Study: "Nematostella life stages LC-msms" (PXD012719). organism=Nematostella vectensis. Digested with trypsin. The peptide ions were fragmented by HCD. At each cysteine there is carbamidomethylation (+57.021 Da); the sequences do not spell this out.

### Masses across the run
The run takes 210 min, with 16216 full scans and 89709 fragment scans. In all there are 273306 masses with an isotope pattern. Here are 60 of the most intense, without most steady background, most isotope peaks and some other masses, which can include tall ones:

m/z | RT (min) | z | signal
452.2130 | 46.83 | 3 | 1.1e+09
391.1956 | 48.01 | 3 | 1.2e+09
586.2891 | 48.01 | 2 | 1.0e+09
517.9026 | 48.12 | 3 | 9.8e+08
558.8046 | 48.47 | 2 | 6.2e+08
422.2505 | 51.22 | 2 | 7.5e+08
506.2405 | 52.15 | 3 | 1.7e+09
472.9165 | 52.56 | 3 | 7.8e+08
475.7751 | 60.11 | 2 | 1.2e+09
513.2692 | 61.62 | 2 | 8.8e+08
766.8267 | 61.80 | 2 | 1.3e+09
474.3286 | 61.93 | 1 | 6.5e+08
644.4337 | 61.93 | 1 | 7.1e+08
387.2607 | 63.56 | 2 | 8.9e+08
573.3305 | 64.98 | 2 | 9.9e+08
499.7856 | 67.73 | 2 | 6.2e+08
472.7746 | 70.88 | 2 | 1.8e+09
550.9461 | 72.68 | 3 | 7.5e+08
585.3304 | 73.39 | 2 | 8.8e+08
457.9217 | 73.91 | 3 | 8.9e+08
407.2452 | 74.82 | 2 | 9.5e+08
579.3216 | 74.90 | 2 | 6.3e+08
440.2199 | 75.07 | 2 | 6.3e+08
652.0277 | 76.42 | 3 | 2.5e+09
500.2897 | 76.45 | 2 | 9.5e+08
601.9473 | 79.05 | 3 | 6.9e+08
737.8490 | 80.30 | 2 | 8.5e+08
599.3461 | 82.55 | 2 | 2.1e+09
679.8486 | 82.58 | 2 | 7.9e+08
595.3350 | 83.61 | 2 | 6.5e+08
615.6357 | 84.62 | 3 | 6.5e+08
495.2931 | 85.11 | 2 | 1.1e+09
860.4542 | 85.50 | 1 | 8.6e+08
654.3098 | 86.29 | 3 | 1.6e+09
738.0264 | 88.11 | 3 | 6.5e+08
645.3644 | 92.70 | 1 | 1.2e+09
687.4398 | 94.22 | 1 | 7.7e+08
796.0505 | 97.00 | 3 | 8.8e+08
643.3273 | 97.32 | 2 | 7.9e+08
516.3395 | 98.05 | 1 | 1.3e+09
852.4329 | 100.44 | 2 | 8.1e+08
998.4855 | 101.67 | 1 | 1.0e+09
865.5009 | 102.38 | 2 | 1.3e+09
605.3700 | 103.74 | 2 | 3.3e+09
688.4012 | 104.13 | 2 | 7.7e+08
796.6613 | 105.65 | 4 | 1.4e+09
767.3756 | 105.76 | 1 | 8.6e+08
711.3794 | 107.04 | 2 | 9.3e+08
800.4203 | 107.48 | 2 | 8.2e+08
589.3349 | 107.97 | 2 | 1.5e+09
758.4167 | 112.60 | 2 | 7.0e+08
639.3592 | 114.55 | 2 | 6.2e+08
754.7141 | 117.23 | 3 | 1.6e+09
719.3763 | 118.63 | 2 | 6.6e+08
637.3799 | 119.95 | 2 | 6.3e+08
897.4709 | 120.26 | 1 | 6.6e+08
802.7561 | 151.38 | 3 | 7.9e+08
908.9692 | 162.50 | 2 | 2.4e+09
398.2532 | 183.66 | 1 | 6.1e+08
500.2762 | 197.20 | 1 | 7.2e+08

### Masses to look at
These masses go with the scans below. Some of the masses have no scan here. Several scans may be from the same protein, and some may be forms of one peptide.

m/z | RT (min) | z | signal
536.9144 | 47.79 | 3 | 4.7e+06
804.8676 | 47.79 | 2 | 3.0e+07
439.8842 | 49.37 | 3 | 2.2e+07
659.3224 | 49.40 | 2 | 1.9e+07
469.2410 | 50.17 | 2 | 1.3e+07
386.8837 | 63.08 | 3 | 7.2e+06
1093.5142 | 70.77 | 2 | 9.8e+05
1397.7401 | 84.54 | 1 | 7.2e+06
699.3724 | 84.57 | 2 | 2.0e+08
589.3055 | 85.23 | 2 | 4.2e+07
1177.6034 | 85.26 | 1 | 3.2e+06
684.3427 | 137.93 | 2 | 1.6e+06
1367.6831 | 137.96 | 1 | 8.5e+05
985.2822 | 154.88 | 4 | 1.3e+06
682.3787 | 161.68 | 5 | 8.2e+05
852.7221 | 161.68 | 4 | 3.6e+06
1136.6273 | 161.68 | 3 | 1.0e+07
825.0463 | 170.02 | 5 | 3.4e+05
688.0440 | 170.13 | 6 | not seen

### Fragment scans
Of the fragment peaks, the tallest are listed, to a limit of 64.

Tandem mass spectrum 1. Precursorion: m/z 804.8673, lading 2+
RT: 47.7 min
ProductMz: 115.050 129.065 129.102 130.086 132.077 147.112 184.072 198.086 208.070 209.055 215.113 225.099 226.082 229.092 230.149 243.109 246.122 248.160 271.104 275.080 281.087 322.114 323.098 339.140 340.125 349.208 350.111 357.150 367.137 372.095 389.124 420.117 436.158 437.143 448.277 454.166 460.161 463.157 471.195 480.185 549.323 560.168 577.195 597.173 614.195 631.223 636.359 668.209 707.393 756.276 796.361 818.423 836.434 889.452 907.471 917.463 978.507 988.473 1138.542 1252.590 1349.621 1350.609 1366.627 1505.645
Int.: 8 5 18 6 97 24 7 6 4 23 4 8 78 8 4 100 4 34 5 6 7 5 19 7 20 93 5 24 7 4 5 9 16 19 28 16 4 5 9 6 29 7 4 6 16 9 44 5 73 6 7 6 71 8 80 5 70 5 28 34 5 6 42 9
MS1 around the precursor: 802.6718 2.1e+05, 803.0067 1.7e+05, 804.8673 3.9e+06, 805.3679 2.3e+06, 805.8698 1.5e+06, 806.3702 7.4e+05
Top hit: NQNNCAAEASTVTTK (very strong, 99%)
Source protein: Uncharacterized protein (NEMVEDRAFT_v1g70058, A7S7J4)
Interpreted peaks:
y(1)	147.112
y(2)	248.160
y(3)	349.208
y(4)	448.277
y(5)	549.323
y(6)	636.359
y(7)	707.393
y(8)	836.434
y(9)	907.471
y(10)	978.507
y(11)	1138.542
y(12)	1252.590
y(13)	1366.627
b(2)	243.109
b(3)	357.150
b(4)	471.195
b(5)	631.223
y(1)-H2O	129.102
y(1)-NH3	130.086
y(2)-H2O	230.149
y(8)-H2O	818.423
y(9)-H2O	889.452
b(2)-H2O	225.099
b(2)-NH3	226.082
b(3)-H2O	339.140
b(3)-NH3	340.125
b(4)-NH3	454.166
b(5)-NH3	614.195
b(7)-NH3	756.276
a(2)	215.113
p-NH3++	796.361
NN internal	229.092
NC internal	275.080
NNC internal	389.124
NNCA internal	460.161

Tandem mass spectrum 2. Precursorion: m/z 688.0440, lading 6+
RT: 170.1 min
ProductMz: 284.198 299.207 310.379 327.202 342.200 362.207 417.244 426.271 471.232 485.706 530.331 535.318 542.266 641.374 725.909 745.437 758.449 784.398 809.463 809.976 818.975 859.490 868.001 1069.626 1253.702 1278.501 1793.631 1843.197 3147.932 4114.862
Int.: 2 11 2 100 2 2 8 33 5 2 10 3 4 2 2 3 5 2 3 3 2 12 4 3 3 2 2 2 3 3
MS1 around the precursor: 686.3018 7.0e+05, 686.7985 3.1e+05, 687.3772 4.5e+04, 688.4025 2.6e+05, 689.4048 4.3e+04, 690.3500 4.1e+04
Top hit: DLLEDKLANKIPVVSVIAIMGTTEESAVDPLTDILELR as its M+2 isotope (weak, 55%)
Source protein: Uncharacterized protein (NEMVEDRAFT_v1g70058, A7S7J4), if the peptide is right
Interpreted peaks:
y(3)	417.244
y(4)	530.331
y(6)	758.449
y(7)	859.490
y(9)	1069.626
y(9)++	535.318
b(3)	342.200
b(11)	1253.702
b(16)++	868.001
b(15)-H2O++	809.463
VIA internal	284.198

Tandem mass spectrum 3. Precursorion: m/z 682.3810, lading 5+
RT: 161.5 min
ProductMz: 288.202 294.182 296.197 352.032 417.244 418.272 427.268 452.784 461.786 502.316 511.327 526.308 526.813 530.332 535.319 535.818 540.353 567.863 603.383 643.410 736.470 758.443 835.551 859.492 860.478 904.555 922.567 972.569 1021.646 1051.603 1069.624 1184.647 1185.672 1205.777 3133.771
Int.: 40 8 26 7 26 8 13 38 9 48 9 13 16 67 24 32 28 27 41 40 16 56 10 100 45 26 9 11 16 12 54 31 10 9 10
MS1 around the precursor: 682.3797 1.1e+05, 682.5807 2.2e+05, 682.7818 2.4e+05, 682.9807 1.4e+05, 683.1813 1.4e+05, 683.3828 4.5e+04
Top hit: LANKIPVVSVIAIMGTTEESAVDPLTDILELR (very strong, 99%)
Source protein: Uncharacterized protein (NEMVEDRAFT_v1g70058, A7S7J4)
Interpreted peaks:
y(2)	288.202
y(3)	417.244
y(4)	530.332
y(5)	643.410
y(6)	758.443
y(7)	859.492
y(8)	972.569
y(9)	1069.624
y(9)++	535.319
y(10)	1184.647
b(4)	427.268
b(5)	540.353
b(7)	736.470
b(8)	835.551
b(8)++	418.272
b(9)	922.567
b(9)++	461.786
b(10)	1021.646
b(10)++	511.327
b(11)++	567.863
b(12)	1205.777
b(12)++	603.383
y(9)-H2O	1051.603
y(9)-H2O++	526.308
y(9)-NH3++	526.813
b(9)-H2O	904.555
b(9)-H2O++	452.784
b(10)-H2O++	502.316
PVV internal	296.197

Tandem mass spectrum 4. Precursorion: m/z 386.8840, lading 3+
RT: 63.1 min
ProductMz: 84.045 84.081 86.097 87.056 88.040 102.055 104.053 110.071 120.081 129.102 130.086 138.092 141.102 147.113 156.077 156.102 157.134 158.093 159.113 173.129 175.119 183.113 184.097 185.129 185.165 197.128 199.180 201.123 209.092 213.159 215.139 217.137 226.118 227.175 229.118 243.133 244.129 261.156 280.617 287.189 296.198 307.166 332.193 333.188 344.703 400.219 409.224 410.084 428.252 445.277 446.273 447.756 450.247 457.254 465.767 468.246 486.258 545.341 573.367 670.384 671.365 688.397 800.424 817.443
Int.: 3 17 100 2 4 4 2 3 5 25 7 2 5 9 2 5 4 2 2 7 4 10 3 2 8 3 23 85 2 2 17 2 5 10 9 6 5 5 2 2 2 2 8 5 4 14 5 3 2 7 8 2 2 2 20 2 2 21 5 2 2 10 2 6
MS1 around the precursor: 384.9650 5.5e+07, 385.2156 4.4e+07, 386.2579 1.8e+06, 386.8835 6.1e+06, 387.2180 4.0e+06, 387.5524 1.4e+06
Top hit: DLLEDKLANK (very strong, 99%)
Source protein: Uncharacterized protein (NEMVEDRAFT_v1g70058, A7S7J4)
Interpreted peaks:
y(1)	147.113
y(2)	261.156
y(3)	332.193
y(4)	445.277
y(5)	573.367
y(5)++	287.189
y(6)	688.397
y(6)++	344.703
y(7)	817.443
y(7)++	409.224
y(8)++	465.767
b(2)	229.118
y(1)-H2O	129.102
y(1)-NH3	130.086
y(2)-NH3	244.129
y(4)-NH3	428.252
y(6)-H2O	670.384
y(6)-NH3	671.365
y(7)-H2O++	400.219
y(8)-NH3++	457.254
a(1)	88.040
a(2)	201.123
LA-CO internal	157.134
LA internal	185.129
LL-CO internal	199.180
LE-CO internal	215.139
LL internal	227.175
LE internal	243.133
LEDK internal	486.258
imm. E-H2O	84.045
imm. K-NH3	84.081
imm. L/I	86.097
imm. N	87.056
imm. E	102.055

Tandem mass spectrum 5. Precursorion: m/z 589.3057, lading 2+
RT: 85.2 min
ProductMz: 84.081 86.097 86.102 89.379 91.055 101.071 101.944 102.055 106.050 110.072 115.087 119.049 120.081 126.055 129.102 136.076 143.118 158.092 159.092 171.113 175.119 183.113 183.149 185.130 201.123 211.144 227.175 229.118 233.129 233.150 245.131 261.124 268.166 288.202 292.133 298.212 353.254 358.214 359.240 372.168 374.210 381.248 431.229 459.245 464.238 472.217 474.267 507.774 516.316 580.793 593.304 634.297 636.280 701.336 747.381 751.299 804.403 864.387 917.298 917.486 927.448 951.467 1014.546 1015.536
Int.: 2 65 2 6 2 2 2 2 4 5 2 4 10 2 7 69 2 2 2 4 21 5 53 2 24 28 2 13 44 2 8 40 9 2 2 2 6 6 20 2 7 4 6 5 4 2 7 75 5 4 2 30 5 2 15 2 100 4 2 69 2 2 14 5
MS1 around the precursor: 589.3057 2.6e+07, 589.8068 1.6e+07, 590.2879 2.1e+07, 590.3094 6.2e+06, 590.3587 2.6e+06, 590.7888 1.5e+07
Top hit: YPLGLCDAIR (very strong, 99%)
Source protein: Uncharacterized protein (NEMVEDRAFT_v1g70058, A7S7J4)
Interpreted peaks:
y(1)	175.119
y(2)	288.202
y(3)	359.240
y(4)	474.267
y(5)	634.297
y(6)	747.381
y(7)	804.403
y(8)	917.486
y(8)++	459.245
y(9)	1014.546
y(9)++	507.774
b(2)	261.124
b(3)	374.210
b(4)	431.229
y(1)-NH3	158.092
a(2)	233.129
p-NH3++	580.793
LG-CO internal	143.118
LG internal	171.113
PL-CO internal	183.149
AI internal	185.130
PL internal	211.144
PLG internal	268.166
PLGL internal	381.248
imm. L/I	86.097
imm. Y	136.076

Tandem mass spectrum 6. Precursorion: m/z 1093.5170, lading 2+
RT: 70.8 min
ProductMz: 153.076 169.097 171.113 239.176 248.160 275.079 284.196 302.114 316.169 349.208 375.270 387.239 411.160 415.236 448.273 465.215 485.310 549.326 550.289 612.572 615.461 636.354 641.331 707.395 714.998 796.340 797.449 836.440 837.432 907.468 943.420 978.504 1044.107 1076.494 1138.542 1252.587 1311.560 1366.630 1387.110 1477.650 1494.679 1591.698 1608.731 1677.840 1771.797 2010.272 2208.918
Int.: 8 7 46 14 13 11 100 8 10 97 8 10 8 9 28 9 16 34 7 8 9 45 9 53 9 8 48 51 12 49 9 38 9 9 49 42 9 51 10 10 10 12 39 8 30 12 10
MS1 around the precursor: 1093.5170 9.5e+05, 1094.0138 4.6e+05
Compared with scan 1, this peptide measures about 577.30 Da heavier. Recurring here: scan 1's y(6), y(7), y(8), y(9), y(10), y(11), y(12) and y(13).
Top hit: VALMYNQNNCAAEASTVTTK (very strong, 99%)
Source protein: Uncharacterized protein (NEMVEDRAFT_v1g70058, A7S7J4)
Interpreted peaks:
y(2)	248.160
y(3)	349.208
y(4)	448.273
y(5)	549.326
y(6)	636.354
y(7)	707.395
y(8)	836.440
y(9)	907.468
y(10)	978.504
y(11)	1138.542
y(12)	1252.587
y(13)	1366.630
y(14)	1494.679
y(15)	1608.731
y(16)	1771.797
b(2)	171.113
b(3)	284.196
b(4)	415.236
y(14)-NH3	1477.650
y(15)-NH3	1591.698
y(15)-NH3++	796.340
y(17)-NH3++	943.420
a(4)	387.239
NC internal	275.079
ALM internal	316.169

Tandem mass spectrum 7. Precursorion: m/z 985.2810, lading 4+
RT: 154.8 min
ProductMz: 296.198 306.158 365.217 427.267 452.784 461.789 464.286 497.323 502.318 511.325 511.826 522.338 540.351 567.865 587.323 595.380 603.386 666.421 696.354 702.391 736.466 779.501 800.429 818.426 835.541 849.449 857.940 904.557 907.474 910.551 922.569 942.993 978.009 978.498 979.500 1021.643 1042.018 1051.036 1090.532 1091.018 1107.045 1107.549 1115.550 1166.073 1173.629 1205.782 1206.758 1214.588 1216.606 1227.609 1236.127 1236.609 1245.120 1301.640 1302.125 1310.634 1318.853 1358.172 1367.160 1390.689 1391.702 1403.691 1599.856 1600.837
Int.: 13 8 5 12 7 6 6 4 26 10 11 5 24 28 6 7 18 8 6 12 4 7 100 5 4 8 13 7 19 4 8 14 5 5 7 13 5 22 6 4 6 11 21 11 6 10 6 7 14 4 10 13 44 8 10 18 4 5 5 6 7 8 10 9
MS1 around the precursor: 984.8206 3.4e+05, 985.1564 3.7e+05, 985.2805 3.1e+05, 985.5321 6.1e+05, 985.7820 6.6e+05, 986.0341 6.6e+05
Compared with scan 3, the neutral mass is about 530.23 Da heavier. The peaks in common include that scan's b(8), b(9), b(9)++, b(10), b(10)++, b(11)++, b(12) and b(12)++. Moved by the same mass, divided by the ion's charge: that scan's y(2) to 818.426 (y(6) here), y(5) to 1173.629 (y(9) here), y(9) to 1599.856 (y(13) here), y(9)++ to 800.429 (y(13)++ here).
Top hit: LANKIPVVSVIAIMGTTEESAVDPLTDILELRNEMR (very strong, 99%)
Source protein: Uncharacterized protein (NEMVEDRAFT_v1g70058, A7S7J4)
Interpreted peaks:
y(2)	306.158
y(6)	818.426
y(9)	1173.629
y(9)++	587.323
y(13)	1599.856
y(13)++	800.429
y(14)++	857.940
y(15)++	907.474
y(16)++	942.993
y(18)++	1051.036
y(19)++	1115.550
y(20)++	1166.073
y(21)++	1216.606
y(22)++	1245.120
y(23)++	1310.634
y(24)++	1367.160
b(4)	427.267
b(5)	540.351
b(7)	736.466
b(8)	835.541
b(9)	922.569
b(9)++	461.789
b(10)	1021.643
b(10)++	511.325
b(11)++	567.865
b(12)	1205.782
b(12)++	603.386
b(13)	1318.853
y(17)-NH3++	978.009
y(18)-H2O++	1042.018
y(19)-NH3++	1107.045
y(22)-H2O++	1236.127
y(22)-NH3++	1236.609
y(23)-H2O++	1301.640
y(23)-NH3++	1302.125
y(24)-H2O++	1358.172
b(5)-H2O	522.338
b(9)-H2O	904.557
b(9)-H2O++	452.784
b(10)-H2O++	502.318
PVV internal	296.198
PVVSVI internal	595.380
b(10)++ 13C	511.826
y(19)-NH3++ 13C	1107.549

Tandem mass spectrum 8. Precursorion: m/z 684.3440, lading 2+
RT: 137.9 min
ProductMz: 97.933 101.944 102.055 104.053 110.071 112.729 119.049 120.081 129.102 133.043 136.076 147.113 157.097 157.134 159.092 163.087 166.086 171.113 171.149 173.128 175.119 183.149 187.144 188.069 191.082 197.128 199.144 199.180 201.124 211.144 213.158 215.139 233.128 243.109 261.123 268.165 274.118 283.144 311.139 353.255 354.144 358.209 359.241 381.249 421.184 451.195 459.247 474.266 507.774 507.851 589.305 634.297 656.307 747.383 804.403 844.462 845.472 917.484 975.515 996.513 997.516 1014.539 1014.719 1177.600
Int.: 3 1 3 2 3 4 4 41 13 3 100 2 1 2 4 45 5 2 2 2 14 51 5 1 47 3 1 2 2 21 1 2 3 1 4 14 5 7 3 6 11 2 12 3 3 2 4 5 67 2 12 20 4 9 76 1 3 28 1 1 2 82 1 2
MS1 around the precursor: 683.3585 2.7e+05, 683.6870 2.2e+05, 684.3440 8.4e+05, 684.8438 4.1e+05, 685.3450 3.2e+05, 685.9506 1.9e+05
Compared with scan 5, this peptide measures about 190.08 Da heavier. Recurring here: that scan's y(4), y(5), y(6), y(7), y(8), y(8)++, y(9) and y(9)++. Shifted by that mass: that scan's b(2) to 451.195 (b(3) here).
Top hit: (+43.01)-FYPLGLCDAIR (strong, 85%)
Source protein: Uncharacterized protein (NEMVEDRAFT_v1g70058, A7S7J4)
Interpreted peaks:
y(1)	175.119
y(3)	359.241
y(4)	474.266
y(5)	634.297
y(6)	747.383
y(7)	804.403
y(8)	917.484
y(8)++	459.247
y(9)	1014.539
y(9)++	507.774
y(10)	1177.600
y(10)++	589.305
b(1)	191.082
b(2)	354.144
b(3)	451.195
y(9)-NH3	997.516
a(1)	163.087
LG internal	171.113
PL-CO internal	183.149
PL internal	211.144
YP-CO internal	233.128
YP internal	261.123
PLG internal	268.165
PLGL internal	381.249
PLGLCD internal	656.307
imm. F	120.081
imm. C(cam)	133.043
imm. Y	136.076

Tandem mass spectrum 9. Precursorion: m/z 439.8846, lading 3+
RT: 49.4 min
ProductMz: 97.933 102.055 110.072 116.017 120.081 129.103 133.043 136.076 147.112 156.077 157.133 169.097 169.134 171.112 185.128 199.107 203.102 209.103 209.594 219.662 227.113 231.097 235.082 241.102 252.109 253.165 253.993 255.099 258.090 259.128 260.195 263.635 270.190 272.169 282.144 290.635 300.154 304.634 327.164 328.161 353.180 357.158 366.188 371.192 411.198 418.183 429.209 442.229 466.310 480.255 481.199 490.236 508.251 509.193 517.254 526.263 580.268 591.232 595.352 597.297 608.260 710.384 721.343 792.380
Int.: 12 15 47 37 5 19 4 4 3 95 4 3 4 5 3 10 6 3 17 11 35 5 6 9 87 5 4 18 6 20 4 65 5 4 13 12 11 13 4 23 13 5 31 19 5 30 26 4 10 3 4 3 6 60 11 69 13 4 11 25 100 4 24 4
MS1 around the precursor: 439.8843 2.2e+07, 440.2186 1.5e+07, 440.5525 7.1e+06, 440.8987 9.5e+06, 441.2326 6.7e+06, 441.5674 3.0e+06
Top hit: HNPCVLAPTTAH (very strong, 99%)
Source protein: Uncharacterized protein (NEMVEDRAFT_v1g70058, A7S7J4)
Interpreted peaks:
y(1)	156.077
y(2)	227.113
y(3)	328.161
y(4)	429.209
y(5)	526.263
y(5)++	263.635
y(6)	597.297
y(7)	710.384
b(2)	252.109
b(4)	509.193
b(4)++	255.099
b(5)	608.260
b(5)++	304.634
b(6)	721.343
b(7)	792.380
y(2)-H2O	209.103
y(4)-H2O	411.198
y(5)-H2O	508.251
b(2)-NH3	235.082
b(5)-NH3	591.232
a(4)	481.199
a(5)	580.268
LA-CO internal	157.133
AP internal	169.097
PT-CO internal	171.112
LA internal	185.128
PT internal	199.107
TT internal	203.102
PC internal	258.090
PTT-H2O internal	282.144
PTT internal	300.154
PCV internal	357.158
APTT internal	371.192
imm. H	110.072
imm. C(cam)	133.043

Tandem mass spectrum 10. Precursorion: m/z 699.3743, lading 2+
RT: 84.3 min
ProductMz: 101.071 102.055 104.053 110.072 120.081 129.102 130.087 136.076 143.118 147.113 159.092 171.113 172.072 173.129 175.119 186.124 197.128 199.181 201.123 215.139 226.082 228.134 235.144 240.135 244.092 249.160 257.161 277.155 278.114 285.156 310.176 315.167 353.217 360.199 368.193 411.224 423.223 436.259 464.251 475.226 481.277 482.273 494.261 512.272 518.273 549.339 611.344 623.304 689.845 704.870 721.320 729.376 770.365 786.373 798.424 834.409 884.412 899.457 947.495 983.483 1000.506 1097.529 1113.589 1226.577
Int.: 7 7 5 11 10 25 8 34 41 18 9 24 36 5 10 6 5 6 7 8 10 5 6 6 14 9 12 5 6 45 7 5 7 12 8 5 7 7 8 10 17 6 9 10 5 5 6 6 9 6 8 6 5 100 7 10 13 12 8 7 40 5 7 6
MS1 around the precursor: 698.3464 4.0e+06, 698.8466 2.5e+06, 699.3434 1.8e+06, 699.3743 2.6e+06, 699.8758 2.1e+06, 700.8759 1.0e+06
Top hit: GNLITIPVDDNAR (very strong, 99%)
Source protein: Uncharacterized protein (NEMVEDRAFT_v1g70058, A7S7J4)
Interpreted peaks:
y(1)	175.119
y(3)	360.199
y(4)	475.226
y(7)	786.373
y(8)	899.457
y(9)	1000.506
y(10)	1113.589
b(2)	172.072
b(3)	285.156
y(9)-NH3	983.483
b(5)-H2O	481.277
a(3)	257.161

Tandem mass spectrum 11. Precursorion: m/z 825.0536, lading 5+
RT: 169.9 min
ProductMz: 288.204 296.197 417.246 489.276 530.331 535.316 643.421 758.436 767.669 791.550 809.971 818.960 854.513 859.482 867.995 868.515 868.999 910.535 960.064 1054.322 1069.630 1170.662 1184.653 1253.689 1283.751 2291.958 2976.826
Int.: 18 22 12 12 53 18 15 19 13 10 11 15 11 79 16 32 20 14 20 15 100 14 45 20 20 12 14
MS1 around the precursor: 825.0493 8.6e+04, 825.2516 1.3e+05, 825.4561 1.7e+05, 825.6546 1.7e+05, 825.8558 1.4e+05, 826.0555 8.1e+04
Against scan 3, this peptide measures about 713.36 Da heavier. Recurring here: that scan's y(3), y(4), y(5), y(6), y(7), y(9), y(9)++ and y(10). Shifted by that mass, divided by the ion's charge: scan 3's b(5) to 1253.689 (b(11) here), b(10)++ to 867.995 (b(16)++ here), b(12)++ to 960.064 (b(18)++ here).
Top hit: DLLEDKLANKIPVVSVIAIMGTTEESAVDPLTDILELR (strong, 90%)
Source protein: Uncharacterized protein (NEMVEDRAFT_v1g70058, A7S7J4)
Interpreted peaks:
y(2)	288.204
y(3)	417.246
y(4)	530.331
y(5)	643.421
y(6)	758.436
y(7)	859.482
y(9)	1069.630
y(9)++	535.316
y(10)	1184.653
b(11)	1253.689
b(16)++	867.995
b(18)++	960.064
b(15)-NH3++	809.971
PVV internal	296.197

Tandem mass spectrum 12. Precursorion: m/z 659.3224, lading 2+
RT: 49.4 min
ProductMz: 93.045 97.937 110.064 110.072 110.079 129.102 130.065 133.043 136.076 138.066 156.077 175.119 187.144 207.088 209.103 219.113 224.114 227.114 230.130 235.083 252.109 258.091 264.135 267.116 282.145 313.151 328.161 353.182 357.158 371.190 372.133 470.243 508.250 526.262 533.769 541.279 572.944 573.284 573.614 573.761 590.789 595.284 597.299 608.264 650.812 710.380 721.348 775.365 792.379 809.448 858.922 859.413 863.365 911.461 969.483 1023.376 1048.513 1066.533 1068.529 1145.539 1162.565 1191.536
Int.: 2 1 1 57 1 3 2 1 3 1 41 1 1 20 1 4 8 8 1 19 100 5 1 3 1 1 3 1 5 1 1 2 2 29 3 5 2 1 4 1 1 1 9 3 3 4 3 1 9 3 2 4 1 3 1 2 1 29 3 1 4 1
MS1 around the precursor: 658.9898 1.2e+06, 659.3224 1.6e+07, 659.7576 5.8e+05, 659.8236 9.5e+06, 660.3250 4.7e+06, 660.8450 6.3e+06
The same neutral mass as scan 9, in a different charge state and at about the same time. Recurring here: that scan's b(6), b(7), y(1), y(2), y(3), y(5), y(6) and y(7).
Top hit: HNPCVLAPTTAH (very strong, 99%)
Source protein: Uncharacterized protein (NEMVEDRAFT_v1g70058, A7S7J4)
Interpreted peaks:
y(1)	156.077
y(2)	227.114
y(3)	328.161
y(5)	526.262
y(6)	597.299
y(7)	710.380
y(8)	809.448
y(9)	969.483
y(10)	1066.533
y(10)++	533.769
y(11)++	590.789
b(2)	252.109
b(5)	608.264
b(6)	721.348
b(7)	792.379
b(11)	1162.565
y(1)-H2O	138.066
y(2)-H2O	209.103
y(5)-H2O	508.250
y(10)-H2O	1048.513
b(2)-NH3	235.083
b(11)-NH3	1145.539
a(2)	224.114
p-NH3++	650.812
PC internal	258.091
PCV internal	357.158
APTT internal	371.190
NPC internal	372.133
PCVL internal	470.243
PCVLA internal	541.279
imm. H	110.072
imm. C(cam)	133.043

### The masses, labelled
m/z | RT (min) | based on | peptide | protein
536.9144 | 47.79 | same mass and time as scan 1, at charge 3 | NQNNCAAEASTVTTK | Uncharacterized protein (A7S7J4)
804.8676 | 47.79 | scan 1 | NQNNCAAEASTVTTK | Uncharacterized protein (A7S7J4)
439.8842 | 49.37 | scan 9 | HNPCVLAPTTAH | Uncharacterized protein (A7S7J4)
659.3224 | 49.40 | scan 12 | HNPCVLAPTTAH | Uncharacterized protein (A7S7J4)
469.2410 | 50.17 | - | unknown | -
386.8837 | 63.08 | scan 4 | DLLEDKLANK | Uncharacterized protein (A7S7J4)
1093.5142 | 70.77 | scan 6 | VALMYNQNNCAAEASTVTTK | Uncharacterized protein (A7S7J4)
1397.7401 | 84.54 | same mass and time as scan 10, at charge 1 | GNLITIPVDDNAR | Uncharacterized protein (A7S7J4)
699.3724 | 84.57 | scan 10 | GNLITIPVDDNAR | Uncharacterized protein (A7S7J4)
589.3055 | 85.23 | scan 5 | YPLGLCDAIR | Uncharacterized protein (A7S7J4)
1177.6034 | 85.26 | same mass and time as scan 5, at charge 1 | YPLGLCDAIR | Uncharacterized protein (A7S7J4)
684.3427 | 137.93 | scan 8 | (+43.01)-FYPLGLCDAIR | Uncharacterized protein (A7S7J4)
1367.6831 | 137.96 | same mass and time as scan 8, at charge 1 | (+43.01)-FYPLGLCDAIR | Uncharacterized protein (A7S7J4)
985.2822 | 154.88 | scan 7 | LANKIPVVSVIAIMGTTEESAVDPLTDILELRNEMR | Uncharacterized protein (A7S7J4)
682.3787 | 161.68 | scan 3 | LANKIPVVSVIAIMGTTEESAVDPLTDILELR | Uncharacterized protein (A7S7J4)
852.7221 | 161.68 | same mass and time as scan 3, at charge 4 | LANKIPVVSVIAIMGTTEESAVDPLTDILELR | Uncharacterized protein (A7S7J4)
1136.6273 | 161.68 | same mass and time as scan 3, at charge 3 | LANKIPVVSVIAIMGTTEESAVDPLTDILELR | Uncharacterized protein (A7S7J4)
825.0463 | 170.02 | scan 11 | DLLEDKLANKIPVVSVIAIMGTTEESAVDPLTDILELR | Uncharacterized protein (A7S7J4)
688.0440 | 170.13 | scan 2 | DLLEDKLANKIPVVSVIAIMGTTEESAVDPLTDILELR as its M+2 isotope (uncertain) | Uncharacterized protein (A7S7J4), if the peptide is right

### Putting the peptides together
- Scans 1, 3, 4, 5, 6, 7, 8, 9, 10, 11 and 12: 10 peptides of Uncharacterized protein (NEMVEDRAFT_v1g70058, A7S7J4). These scans cover residues 97-116, 189-199, 282-293, 308-320 and 328-369 of its 600 residues. Scan 2 may belong here too.